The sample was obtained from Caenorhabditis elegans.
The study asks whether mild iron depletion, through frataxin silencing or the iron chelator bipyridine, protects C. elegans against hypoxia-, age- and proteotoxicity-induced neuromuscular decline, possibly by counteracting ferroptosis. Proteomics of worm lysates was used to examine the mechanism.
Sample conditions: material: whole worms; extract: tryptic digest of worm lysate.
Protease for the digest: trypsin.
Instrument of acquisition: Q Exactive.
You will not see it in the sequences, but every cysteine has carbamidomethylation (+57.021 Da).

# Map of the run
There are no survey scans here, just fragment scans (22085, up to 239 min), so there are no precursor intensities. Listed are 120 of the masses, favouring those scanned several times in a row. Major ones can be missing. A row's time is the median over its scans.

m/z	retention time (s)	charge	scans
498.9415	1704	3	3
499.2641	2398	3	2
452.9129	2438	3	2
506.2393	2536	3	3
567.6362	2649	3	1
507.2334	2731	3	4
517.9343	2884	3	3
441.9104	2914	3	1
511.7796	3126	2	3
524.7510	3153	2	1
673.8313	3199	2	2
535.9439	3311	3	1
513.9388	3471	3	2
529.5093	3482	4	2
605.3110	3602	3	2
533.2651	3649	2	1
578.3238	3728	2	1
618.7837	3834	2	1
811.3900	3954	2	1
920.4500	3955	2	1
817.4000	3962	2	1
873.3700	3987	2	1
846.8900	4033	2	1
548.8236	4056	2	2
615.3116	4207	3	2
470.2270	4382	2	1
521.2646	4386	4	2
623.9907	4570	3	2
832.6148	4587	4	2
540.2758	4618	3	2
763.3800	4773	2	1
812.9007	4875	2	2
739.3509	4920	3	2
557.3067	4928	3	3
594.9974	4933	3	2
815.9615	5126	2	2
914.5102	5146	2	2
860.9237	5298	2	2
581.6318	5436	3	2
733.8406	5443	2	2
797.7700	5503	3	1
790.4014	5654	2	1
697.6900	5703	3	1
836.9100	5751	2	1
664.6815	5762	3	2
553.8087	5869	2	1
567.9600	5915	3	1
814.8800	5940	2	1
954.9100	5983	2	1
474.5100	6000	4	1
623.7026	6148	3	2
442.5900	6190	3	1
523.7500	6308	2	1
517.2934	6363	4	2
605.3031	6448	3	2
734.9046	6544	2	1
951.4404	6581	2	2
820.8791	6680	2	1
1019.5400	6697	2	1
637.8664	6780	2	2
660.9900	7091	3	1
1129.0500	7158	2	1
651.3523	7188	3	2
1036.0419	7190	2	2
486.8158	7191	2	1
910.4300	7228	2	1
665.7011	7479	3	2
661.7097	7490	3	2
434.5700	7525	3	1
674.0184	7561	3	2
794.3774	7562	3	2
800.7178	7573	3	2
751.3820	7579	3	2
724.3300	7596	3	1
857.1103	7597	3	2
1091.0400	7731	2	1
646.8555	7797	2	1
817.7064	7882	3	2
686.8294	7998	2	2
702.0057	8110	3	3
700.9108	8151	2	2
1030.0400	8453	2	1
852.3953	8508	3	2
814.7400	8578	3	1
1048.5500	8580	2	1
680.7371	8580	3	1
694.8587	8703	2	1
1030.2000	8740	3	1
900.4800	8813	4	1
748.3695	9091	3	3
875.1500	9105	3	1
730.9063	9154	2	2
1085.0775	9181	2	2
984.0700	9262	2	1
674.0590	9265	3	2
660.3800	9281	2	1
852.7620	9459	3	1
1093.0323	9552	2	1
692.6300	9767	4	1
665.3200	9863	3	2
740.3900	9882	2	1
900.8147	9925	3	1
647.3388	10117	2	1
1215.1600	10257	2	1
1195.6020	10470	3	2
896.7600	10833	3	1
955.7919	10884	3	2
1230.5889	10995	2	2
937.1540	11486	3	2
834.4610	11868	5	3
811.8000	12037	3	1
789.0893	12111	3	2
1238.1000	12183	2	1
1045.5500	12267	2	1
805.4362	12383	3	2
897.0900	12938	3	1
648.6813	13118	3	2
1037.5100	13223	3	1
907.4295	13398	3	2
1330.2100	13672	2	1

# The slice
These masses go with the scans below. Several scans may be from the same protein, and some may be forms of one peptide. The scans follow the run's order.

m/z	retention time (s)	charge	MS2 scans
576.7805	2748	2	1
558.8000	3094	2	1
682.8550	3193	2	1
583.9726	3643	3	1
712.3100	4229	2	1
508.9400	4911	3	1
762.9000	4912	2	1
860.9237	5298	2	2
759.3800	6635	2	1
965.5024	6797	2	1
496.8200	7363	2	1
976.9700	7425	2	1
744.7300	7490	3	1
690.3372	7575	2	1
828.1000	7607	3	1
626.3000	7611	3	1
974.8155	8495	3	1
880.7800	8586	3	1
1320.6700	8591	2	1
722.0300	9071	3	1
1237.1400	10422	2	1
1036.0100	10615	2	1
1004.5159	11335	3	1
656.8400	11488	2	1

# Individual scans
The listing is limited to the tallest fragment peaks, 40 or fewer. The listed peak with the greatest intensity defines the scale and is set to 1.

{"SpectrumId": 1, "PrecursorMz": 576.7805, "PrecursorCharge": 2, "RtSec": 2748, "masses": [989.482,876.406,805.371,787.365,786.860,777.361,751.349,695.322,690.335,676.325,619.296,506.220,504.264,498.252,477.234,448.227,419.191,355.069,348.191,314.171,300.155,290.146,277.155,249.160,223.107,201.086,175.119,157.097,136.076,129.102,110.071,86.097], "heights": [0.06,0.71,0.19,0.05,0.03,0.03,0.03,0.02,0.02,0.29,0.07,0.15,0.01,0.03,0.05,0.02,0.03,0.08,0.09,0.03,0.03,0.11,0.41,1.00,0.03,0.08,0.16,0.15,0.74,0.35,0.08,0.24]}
Top candidate: YLAEVASEDR
Conf.: confident, 99%
Identified fragments: 86.10 [immonium L/I] | 136.08 [immonium Y] | 175.12 [y1] | 201.09 [internal AE] | 249.16 [a2] | 277.16 [b2] | 290.15 [y2] | 300.16 [internal AEV] | 314.17 [internal LAE] | 348.19 [b3] | 419.19 [y3] | 477.23 [b4] | 506.22 [y4] | 676.33 [y6] | 787.37 [y7-H2O] | 805.37 [y7] | 876.41 [y8] | 989.48 [y9]

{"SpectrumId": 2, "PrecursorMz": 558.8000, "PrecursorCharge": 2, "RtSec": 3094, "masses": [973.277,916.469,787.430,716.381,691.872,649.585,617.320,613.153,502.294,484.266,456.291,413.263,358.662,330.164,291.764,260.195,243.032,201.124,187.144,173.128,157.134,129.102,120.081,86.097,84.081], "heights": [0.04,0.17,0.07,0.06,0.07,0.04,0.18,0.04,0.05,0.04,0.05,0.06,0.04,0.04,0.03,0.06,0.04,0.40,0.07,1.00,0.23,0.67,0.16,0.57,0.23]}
Top candidate: SIEAVDGNLAK
Conf.: confident, 98%
Identified fragments: 84.08 [immonium K-NH3] | 86.10 [immonium L/I] | 129.10 [y1-H2O] | 173.13 [a2] | 201.12 [b2] | 330.16 [b3] | 502.29 [y5] | 617.32 [y6] | 716.38 [y7] | 787.43 [y8] | 916.47 [y9]

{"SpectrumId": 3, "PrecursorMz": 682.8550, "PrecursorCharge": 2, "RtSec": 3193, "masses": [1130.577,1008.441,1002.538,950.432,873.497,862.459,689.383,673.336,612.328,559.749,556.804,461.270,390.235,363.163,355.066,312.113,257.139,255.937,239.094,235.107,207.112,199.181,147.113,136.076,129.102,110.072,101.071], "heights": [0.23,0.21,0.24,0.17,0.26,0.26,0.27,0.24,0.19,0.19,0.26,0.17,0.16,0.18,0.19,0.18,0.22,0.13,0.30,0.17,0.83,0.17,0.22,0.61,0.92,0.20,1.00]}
Top candidate: AYQEALDIAKDK
Conf.: confident, 99%
Identified fragments: 101.07 [immonium Q] | 129.10 [y1-H2O] | 136.08 [immonium Y] | 147.11 [y1] | 207.11 [a2] | 235.11 [b2] | 363.16 [b3] | 390.24 [y3] | 461.27 [y4] | 556.80 [y10-H2O++] | 689.38 [y6] | 873.50 [y8] | 1002.54 [y9]

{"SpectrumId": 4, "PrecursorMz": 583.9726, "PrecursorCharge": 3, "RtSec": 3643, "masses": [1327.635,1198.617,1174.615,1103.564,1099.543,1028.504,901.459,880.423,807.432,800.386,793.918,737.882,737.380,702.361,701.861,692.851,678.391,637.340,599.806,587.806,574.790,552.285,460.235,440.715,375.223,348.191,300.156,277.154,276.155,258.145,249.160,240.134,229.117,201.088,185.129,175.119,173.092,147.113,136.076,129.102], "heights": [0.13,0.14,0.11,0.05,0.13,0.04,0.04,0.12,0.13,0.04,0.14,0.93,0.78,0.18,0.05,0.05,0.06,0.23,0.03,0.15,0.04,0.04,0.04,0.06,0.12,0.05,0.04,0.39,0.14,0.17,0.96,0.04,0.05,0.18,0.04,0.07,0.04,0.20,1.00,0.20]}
Against scan 1, this peptide measures about 597.35 Da heavier. The peaks in common include scan 1's b2 and b3. Shifted by that mass: that scan's y4 to 1103.56 (y10 here).
Top candidate: YLAEVASEDRAAVVEK
Conf.: confident, 99%
Identified fragments: 129.10 [y1-H2O] | 136.08 [immonium Y] | 147.11 [y1] | 173.09 [internal AE-CO] | 185.13 [internal LA] | 201.09 [internal AE] | 229.12 [internal EV] | 249.16 [a2] | 258.15 [y2-H2O] | 276.16 [y2] | 277.15 [b2] | 300.16 [internal AEV] | 348.19 [b3] | 375.22 [y3] | 552.29 [y10++] | 587.81 [y11++] | 637.34 [y12++] | 692.85 [y13-H2O++] | 701.86 [y13++] | 737.38 [y14++] | 737.88 [b14++] | 793.92 [y15++] | 1103.56 [y10] | 1174.62 [y11]

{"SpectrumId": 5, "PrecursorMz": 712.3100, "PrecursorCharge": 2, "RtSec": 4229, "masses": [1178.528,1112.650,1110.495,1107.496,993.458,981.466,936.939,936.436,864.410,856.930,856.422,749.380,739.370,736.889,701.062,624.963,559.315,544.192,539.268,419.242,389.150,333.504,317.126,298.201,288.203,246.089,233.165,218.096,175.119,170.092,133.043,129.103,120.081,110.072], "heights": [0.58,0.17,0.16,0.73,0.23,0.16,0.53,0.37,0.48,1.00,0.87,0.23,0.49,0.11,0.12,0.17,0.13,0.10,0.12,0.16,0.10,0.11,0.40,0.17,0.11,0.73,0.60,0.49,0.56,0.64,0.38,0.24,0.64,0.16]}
Top candidate: NMANEDQMAMIR
Conf.: confident, 99%
Identified fragments: 175.12 [y1] | 218.10 [a2] | 246.09 [b2] | 288.20 [y2] | 317.13 [b3] | 419.24 [y3] | 749.38 [y6] | 864.41 [y7] | 993.46 [y8] | 1107.50 [y9] | 1178.53 [y10]

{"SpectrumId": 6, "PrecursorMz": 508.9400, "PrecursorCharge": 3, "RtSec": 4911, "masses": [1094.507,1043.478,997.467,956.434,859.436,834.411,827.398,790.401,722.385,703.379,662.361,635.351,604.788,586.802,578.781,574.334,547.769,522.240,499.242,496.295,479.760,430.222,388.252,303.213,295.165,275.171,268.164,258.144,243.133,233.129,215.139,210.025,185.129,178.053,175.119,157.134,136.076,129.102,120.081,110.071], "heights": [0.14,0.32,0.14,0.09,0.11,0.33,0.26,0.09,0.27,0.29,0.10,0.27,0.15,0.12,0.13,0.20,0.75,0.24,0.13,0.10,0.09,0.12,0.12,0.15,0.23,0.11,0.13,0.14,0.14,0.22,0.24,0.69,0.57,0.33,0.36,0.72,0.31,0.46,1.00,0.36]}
Top candidate: LAIALSESEDLAHR
Conf.: confident, 99%
Identified fragments: 110.07 [immonium H] | 157.13 [a2] | 175.12 [y1] | 185.13 [b2] | 496.30 [y4] | 522.24 [y9++] | 578.78 [y10++] | 827.40 [y7] | 956.43 [y8] | 1043.48 [y9]

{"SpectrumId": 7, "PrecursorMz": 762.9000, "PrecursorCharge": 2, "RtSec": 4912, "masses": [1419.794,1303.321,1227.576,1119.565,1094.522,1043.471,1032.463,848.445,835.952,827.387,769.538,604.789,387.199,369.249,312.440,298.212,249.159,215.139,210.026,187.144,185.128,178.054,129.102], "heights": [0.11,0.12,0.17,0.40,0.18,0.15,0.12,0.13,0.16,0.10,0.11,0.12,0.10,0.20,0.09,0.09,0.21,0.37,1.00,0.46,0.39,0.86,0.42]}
Top candidate: LAIALSESEDLAHR
Conf.: fairly confident, 90%
Identified fragments: 185.13 [b2] | 298.21 [b3] | 369.25 [b4] | 1043.47 [y9]

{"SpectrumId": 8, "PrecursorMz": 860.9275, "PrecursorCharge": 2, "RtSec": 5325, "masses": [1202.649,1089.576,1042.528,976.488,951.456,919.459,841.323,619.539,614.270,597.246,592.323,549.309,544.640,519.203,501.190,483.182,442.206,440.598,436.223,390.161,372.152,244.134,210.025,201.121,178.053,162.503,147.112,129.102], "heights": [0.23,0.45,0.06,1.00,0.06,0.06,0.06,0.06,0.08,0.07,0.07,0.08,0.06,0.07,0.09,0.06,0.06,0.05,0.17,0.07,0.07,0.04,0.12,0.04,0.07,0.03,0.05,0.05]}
Top candidate: SSNTELIGNNAALSAMK
Conf.: confident, 99%
Identified fragments: 129.10 [y1-H2O] | 147.11 [y1] | 201.12 [internal LS] | 372.15 [b4-H2O] | 390.16 [b4] | 436.22 [y4] | 501.19 [b5-H2O] | 519.20 [b5] | 549.31 [y5] | 614.27 [b6-H2O] | 919.46 [y9] | 976.49 [y10] | 1089.58 [y11] | 1202.65 [y12]

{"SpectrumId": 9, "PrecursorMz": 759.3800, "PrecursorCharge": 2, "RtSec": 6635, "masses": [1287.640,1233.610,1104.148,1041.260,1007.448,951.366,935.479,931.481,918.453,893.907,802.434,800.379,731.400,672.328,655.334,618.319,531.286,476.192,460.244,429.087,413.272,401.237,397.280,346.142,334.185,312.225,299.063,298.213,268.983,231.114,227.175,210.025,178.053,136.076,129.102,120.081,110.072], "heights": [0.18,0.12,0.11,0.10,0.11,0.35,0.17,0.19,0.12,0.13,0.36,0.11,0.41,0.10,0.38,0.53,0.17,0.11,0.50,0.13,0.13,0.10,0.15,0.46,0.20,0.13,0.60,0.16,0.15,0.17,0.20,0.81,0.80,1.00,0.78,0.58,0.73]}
Top candidate: VMDLQEALSAAQNK
Conf.: fairly confident, 90%
Identified fragments: 129.10 [y1-H2O] | 231.11 [b2] | 346.14 [b3] | 460.24 [y4] | 531.29 [y5] | 618.32 [y6] | 731.40 [y7] | 802.43 [y8] | 931.48 [y9] | 1287.64 [y12]

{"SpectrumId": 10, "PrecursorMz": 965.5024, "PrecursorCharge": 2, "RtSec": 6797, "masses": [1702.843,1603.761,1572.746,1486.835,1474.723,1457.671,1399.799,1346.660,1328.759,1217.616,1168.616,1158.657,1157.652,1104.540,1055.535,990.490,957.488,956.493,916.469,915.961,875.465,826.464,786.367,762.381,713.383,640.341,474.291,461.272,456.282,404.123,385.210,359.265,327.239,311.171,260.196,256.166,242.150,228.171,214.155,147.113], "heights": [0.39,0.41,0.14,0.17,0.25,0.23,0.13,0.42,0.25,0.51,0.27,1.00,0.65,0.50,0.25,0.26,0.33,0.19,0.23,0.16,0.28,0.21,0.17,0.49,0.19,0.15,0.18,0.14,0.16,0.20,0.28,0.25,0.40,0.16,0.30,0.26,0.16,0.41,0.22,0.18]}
Top candidate: VKVEQELNDICQDVLK
Conf.: confident, 99%
Identified fragments: 147.11 [y1] | 228.17 [b2] | 260.20 [y2] | 327.24 [b3] | 359.27 [y3] | 404.12 [internal CQD] | 456.28 [b4] | 474.29 [y4] | 713.38 [b6] | 762.38 [y6] | 786.37 [b13++] | 826.46 [b7] | 875.47 [y7] | 915.96 [y15++] | 916.47 [y15++ M+1] | 956.49 [precursor-H2O++] | 990.49 [y8] | 1055.54 [b9] | 1104.54 [y9] | 1168.62 [b10] | 1217.62 [y10] | 1346.66 [y11] | 1474.72 [y12] | 1603.76 [y13] | 1702.84 [y14]

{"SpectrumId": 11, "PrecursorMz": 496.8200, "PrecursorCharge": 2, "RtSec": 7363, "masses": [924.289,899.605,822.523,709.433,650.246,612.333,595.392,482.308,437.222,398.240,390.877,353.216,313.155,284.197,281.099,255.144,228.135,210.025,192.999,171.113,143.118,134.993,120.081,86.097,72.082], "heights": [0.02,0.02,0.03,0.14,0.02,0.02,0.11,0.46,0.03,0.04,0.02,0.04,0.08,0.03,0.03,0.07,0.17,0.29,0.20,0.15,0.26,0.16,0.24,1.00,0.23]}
Top candidate: GLLNLPLPR
Conf.: tentative, 45%
Runners-up: GLLNLPIPR - tentative, 45%
I/L variants: identical fragment masses.
Identified fragments (top candidate): 86.10 [immonium L/I] | 143.12 [a2] | 171.11 [b2] | 228.14 [internal LN] | 255.14 [y2-NH3] | 284.20 [b3] | 398.24 [b4] | 482.31 [y4] | 595.39 [y5] | 709.43 [y6] | 822.52 [y7]

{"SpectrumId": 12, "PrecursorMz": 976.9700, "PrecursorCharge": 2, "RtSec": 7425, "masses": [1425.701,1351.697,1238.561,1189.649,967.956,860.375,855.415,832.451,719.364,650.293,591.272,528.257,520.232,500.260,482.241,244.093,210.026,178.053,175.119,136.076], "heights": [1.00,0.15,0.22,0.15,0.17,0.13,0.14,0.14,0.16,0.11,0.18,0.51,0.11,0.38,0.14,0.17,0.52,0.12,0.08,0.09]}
Top candidate: NELDEYLNELKASEER selected as M+1
Conf.: fairly confident, 85%
Runners-up: something else - doubtful, 15%
Identified fragments: 136.08 [immonium Y] | 175.12 [y1] | 244.09 [b2] | 520.23 [y4] | 591.27 [y5] | 719.36 [y6] | 832.45 [y7] | 860.38 [b7-NH3] | 967.96 [precursor-NH3++] | 1351.70 [y11]

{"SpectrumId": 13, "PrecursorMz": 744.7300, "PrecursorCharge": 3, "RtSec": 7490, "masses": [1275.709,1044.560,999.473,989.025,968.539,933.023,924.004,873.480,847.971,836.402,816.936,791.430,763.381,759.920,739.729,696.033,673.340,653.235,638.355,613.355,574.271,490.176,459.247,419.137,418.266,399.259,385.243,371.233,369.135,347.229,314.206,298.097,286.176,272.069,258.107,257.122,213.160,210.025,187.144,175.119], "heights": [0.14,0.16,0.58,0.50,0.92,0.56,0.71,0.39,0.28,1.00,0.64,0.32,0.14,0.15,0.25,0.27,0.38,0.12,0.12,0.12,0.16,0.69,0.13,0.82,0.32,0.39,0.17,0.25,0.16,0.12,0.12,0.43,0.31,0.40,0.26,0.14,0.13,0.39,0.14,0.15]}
Top candidate: GAQETIDELSAIKLETDASLK
Conf.: fairly confident, 90%
Identified fragments: 257.12 [b3] | 347.23 [y3] | 369.14 [b4-NH3] | 385.24 [internal LSAI] | 418.27 [y4] | 638.36 [y12++] | 763.38 [y7] | 816.94 [y15++] | 873.48 [y16++] | 924.00 [y17++] | 1275.71 [y12]

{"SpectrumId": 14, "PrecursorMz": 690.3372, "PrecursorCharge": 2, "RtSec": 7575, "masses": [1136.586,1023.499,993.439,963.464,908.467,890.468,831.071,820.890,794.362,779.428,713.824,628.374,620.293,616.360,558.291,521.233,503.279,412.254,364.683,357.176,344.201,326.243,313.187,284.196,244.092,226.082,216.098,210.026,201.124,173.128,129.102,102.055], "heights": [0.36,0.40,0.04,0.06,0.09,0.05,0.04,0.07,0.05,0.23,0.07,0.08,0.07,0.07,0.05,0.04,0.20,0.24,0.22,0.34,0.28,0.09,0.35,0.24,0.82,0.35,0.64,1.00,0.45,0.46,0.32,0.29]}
Top candidate: NELDEYLNELK
Conf.: confident, 99%
Identified fragments: 102.06 [immonium E] | 129.10 [y1-H2O] | 216.10 [a2] | 226.08 [b2-H2O] | 244.09 [b2] | 357.18 [b3] | 503.28 [y4] | 616.36 [y5] | 779.43 [y6] | 890.47 [y7-H2O] | 908.47 [y7] | 1023.50 [y8] | 1136.59 [y9]

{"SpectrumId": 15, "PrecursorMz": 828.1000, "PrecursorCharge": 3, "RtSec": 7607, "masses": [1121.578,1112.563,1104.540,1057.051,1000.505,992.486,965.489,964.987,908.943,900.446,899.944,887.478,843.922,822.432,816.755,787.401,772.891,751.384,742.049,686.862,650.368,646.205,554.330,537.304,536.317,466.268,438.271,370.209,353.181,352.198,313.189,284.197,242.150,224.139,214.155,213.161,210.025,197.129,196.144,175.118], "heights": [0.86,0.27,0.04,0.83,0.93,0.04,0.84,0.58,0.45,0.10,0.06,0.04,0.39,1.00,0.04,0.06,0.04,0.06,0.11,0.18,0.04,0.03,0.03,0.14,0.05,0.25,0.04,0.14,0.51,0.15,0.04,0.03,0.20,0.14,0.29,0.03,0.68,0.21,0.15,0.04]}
Top candidate: QIQLALENAEERAEVAENSLVR
Conf.: fairly confident, 90%
Identified fragments: 175.12 [y1] | 213.16 [internal LV] | 214.16 [a2] | 224.14 [b2-H2O] | 242.15 [b2] | 313.19 [internal QLA] | 352.20 [b3-H2O] | 353.18 [b3-NH3] | 370.21 [b3] | 466.27 [b4-NH3] | 536.32 [b5-H2O] | 537.30 [b5-NH3] | 554.33 [b5] | 686.86 [y12++] | 751.38 [y13++] | 822.43 [precursor-NH3+++] | 843.92 [y15++] | 964.99 [y17++] | 965.49 [y17++ M+1] | 1000.51 [y18++] | 1057.05 [y19++] | 1112.56 [y20-NH3++]

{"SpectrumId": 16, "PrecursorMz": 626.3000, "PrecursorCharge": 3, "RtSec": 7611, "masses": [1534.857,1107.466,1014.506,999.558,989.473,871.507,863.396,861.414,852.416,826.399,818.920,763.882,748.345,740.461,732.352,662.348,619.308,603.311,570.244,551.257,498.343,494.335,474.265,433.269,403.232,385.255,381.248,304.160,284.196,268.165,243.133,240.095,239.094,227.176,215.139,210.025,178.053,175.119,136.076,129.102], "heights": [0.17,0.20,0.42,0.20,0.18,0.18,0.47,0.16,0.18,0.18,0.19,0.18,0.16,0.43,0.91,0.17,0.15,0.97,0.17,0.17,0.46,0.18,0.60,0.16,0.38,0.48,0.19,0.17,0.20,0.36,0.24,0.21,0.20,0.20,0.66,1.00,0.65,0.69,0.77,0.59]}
Top candidate: GKLEQTLDEMEEAVER
Conf.: confident, 98%
Identified fragments: 175.12 [y1] | 304.16 [y2] | 403.23 [y3] | 474.27 [y4] | 603.31 [y5] | 732.35 [y6] | 863.40 [y7] | 1014.51 [b9] | 1107.47 [y9]

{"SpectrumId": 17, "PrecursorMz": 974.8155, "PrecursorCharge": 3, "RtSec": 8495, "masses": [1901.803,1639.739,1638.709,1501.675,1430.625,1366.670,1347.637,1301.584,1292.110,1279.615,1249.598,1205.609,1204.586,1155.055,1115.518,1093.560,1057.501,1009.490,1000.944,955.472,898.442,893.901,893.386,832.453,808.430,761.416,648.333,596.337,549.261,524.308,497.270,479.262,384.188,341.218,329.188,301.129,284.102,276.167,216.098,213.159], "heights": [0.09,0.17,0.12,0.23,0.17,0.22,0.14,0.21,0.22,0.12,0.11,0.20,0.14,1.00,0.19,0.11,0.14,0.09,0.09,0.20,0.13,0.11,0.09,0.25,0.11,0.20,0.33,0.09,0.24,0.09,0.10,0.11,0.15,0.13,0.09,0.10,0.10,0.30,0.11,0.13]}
Top candidate: VIQSSVPVIVDFHAEWCGPCQALGPR
Conf.: confident, 99%
Identified fragments: 213.16 [b2] | 216.10 [internal QS] | 329.19 [y3] | 341.22 [b3] | 497.27 [b5-H2O] | 524.31 [internal PVIVD] | 596.34 [b6-H2O] | 893.39 [y15++] | 898.44 [y8] | 955.47 [y9] | 1115.52 [y10] | 1155.06 [y20++] | 1204.59 [y21++] | 1301.58 [y11] | 1430.63 [y12] | 1501.68 [y13] | 1638.71 [y14]

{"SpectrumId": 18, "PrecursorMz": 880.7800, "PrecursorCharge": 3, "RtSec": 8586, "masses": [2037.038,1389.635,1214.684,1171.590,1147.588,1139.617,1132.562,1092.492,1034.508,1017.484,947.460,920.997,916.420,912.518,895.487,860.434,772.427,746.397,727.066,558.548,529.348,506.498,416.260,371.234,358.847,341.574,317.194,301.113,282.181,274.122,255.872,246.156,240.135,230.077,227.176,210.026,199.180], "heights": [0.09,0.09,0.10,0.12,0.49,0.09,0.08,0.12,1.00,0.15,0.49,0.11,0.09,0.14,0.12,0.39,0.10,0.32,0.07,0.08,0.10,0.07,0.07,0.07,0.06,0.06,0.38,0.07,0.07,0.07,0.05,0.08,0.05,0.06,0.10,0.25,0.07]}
Top candidate: VSLAQNSLVGSYCILSSNGCLVAAR selected as M+1
Conf.: fairly confident, 85%
Runners-up: something else - doubtful, 15%
Identified fragments: 199.18 [internal IL-CO] | 227.18 [internal IL] | 246.16 [y2] | 274.12 [internal CI] | 282.18 [b3-H2O] | 317.19 [y3] | 371.23 [b4] | 416.26 [y4] | 529.35 [y5] | 746.40 [y7] | 860.43 [y8] | 895.49 [b9-NH3] | 912.52 [b9] | 947.46 [y9] | 1017.48 [y10-NH3] | 1034.51 [y10] | 1147.59 [y11]

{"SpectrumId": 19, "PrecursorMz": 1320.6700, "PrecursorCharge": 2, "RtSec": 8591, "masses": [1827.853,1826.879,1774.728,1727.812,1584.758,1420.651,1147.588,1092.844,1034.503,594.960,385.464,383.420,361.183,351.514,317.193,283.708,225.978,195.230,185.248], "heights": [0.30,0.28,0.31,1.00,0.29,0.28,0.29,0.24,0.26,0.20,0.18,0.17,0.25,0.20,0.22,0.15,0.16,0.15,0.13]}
Top candidate: VSLAQNSLVGSYCILSSNGCLVAAR selected as M+1
Conf.: tentative, 55%
Runners-up: VSLAQN[Deamidated]SLVGSYCILSSNGCLVAAR - doubtful, 5%; something else - tentative, 40%
Deamidation and a 13C precursor both add about 1 Da.
Identified fragments (top candidate): 317.19 [y3] | 1034.50 [y10] | 1147.59 [y11] | 1727.81 [y16] | 1826.88 [y17]

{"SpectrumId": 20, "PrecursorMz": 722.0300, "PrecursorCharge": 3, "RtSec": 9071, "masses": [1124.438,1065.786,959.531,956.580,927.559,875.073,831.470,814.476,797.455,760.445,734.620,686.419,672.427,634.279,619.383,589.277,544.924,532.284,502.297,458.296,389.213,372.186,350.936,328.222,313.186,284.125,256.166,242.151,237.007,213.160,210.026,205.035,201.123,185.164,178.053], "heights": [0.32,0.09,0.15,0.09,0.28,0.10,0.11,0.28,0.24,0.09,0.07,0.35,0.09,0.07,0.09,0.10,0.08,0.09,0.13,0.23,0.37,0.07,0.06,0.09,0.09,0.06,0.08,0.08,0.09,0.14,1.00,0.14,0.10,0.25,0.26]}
Top candidate: SSDDMKTCAGAILQALINQK
Conf.: fairly confident, 90%
Identified fragments: 242.15 [internal GAI] | 313.19 [internal LQA] | 372.19 [y3-NH3] | 389.21 [y3] | 502.30 [y4] | 686.42 [y6] | 797.46 [y7-NH3] | 814.48 [y7] | 927.56 [y8] | 1124.44 [b11]

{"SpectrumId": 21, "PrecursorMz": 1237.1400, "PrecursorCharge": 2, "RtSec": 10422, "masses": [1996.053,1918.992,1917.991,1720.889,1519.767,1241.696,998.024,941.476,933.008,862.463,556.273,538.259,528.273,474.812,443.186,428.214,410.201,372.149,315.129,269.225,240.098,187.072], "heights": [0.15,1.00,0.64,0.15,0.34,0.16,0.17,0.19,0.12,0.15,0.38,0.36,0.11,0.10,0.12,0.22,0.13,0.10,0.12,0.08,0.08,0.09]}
Top candidate: LGEQGAPTSISNQLRDTLIESML
Conf.: tentative, 60%
Runners-up: something else - tentative, 40%
Identified fragments: 187.07 [internal GE] | 315.13 [internal GEQ] | 372.15 [internal GEQG] | 410.20 [b4-H2O] | 428.21 [b4] | 528.27 [a6] | 538.26 [b6-H2O] | 556.27 [b6] | 941.48 [b18++] | 998.02 [b19++] | 1519.77 [y13] | 1917.99 [y17] | 1918.99 [y17 M+1]

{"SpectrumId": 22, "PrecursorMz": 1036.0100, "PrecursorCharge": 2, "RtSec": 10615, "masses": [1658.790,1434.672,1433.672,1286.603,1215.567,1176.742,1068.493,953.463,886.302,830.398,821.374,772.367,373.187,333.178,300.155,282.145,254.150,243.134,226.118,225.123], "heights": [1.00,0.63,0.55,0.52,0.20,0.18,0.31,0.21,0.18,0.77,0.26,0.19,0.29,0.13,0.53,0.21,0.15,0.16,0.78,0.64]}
Top candidate: ELGLPQFAFDQTMFLGEK
Conf.: confident, 99%
Identified fragments: 225.12 [b2-H2O] | 226.12 [internal PQ] | 243.13 [b2] | 282.15 [b3-H2O] | 300.16 [b3] | 333.18 [y3] | 373.19 [internal PQF] | 772.37 [y13-H2O++] | 821.37 [y14-NH3++] | 953.46 [y8] | 1068.49 [y9] | 1215.57 [y10] | 1286.60 [y11] | 1433.67 [y12] | 1434.67 [y12 M+1] | 1658.79 [y14]

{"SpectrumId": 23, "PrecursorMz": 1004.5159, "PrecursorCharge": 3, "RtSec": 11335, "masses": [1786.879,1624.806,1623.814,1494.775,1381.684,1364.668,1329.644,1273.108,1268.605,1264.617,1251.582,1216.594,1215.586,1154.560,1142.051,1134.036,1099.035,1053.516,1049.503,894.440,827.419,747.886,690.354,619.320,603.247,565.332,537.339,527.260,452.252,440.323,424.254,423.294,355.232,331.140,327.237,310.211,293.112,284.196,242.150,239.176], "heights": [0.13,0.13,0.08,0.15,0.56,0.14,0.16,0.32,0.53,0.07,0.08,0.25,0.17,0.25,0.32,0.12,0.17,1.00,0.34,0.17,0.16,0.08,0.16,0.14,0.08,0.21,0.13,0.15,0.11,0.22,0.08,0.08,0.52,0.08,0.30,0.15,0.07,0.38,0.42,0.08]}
Top candidate: LGLALNFSVFYYEILNTPEHACQLAK
Conf.: confident, 99%
Identified fragments: 242.15 [internal QL] | 284.20 [b3] | 293.11 [internal YE] | 327.24 [a4] | 355.23 [b4] | 527.26 [y9++] | 565.33 [b6-NH3] | 603.25 [internal FYYE] | 619.32 [y5] | 690.35 [y6] | 747.89 [y13++] | 827.42 [y7] | 1053.52 [y9] | 1142.05 [y19++] | 1154.56 [y10] | 1215.59 [y20++] | 1251.58 [y11-NH3] | 1268.61 [y11] | 1364.67 [y23++] | 1381.68 [y12] | 1494.78 [y13] | 1623.81 [y14] | 1624.81 [y14 M+1] | 1786.88 [y15]

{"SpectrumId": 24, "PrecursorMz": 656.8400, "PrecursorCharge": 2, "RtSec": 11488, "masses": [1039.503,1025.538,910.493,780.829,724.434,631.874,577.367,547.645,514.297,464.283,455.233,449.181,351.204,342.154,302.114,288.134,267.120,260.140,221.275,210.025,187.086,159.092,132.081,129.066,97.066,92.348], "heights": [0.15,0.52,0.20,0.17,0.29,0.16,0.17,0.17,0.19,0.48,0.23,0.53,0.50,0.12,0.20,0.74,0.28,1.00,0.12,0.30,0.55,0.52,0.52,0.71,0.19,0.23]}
Top candidate: TWDWFLLFGK
Conf.: confident, 99%
Identified fragments: 159.09 [immonium W] | 260.14 [a2] | 288.13 [b2] | 302.11 [internal WD] | 351.20 [y3] | 449.18 [internal DWF] | 464.28 [y4] | 577.37 [y5] | 724.43 [y6] | 1025.54 [y8]

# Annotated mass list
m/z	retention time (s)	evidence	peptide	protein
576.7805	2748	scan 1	YLAEVASEDR	par-5
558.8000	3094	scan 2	SIEAVDGNLAK	myo-1
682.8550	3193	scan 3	AYQEALDIAKDK	par-5
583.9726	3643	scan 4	YLAEVASEDRAAVVEK	par-5
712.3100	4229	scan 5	NMANEDQMAMIR	myo-1
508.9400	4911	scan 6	LAIALSESEDLAHR	myo-1
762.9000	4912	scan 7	LAIALSESEDLAHR	myo-1
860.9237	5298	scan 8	SSNTELIGNNAALSAMK	myo-1
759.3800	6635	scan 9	VMDLQEALSAAQNK	myo-1
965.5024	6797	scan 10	VKVEQELNDICQDVLK	par-5
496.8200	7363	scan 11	GLLNLPLPR (I or L uncertain)	hda-5
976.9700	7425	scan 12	NELDEYLNELKASEER selected as M+1	myo-1
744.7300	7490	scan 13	GAQETIDELSAIKLETDASLK	myo-1
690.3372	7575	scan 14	NELDEYLNELK	myo-1
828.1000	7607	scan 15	QIQLALENAEERAEVAENSLVR	myo-1
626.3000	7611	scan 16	GKLEQTLDEMEEAVER	myo-1
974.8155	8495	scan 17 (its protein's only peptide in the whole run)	VIQSSVPVIVDFHAEWCGPCQALGPR	trx-2 (rests on one peptide)
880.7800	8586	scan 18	VSLAQNSLVGSYCILSSNGCLVAAR selected as M+1	eif-6
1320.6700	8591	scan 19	VSLAQNSLVGSYCILSSNGCLVAAR selected as M+1 (uncertain)	eif-6, if the peptide is right
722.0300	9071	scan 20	SSDDMKTCAGAILQALINQK	myo-1
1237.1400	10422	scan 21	LGEQGAPTSISNQLRDTLIESML (uncertain)	eif-6, if the peptide is right
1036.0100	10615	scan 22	ELGLPQFAFDQTMFLGEK	hda-5
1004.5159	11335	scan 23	LGLALNFSVFYYEILNTPEHACQLAK	par-5
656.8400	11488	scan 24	TWDWFLLFGK	myo-1

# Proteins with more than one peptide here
- Scans 1, 3, 4, 10 and 23: 5 peptides of 14-3-3-like protein 1 (par-5, P41932). These scans cover residues 86-101, 130-145, 149-160 and 169-194 of its 248 residues.
- Scans 2, 5, 6, 7, 8, 9, 12, 13, 14, 15, 16, 20 and 24: 12 peptides of Myosin-1 (myo-1, P02567). These scans cover residues 737-756, 833-842, 960-970, 1032-1047, 1068-1088, 1189-1200, 1404-1417, 1685-1698, 1718-1734, 1746-1761 and 1905-1926 of its 1938 residues.
- Scans 11 and 22: 2 peptides of Histone deacetylase domain-containing protein (hda-5, Q8I4I9). These scans cover residues 316-324 and 366-383 of its 508 residues.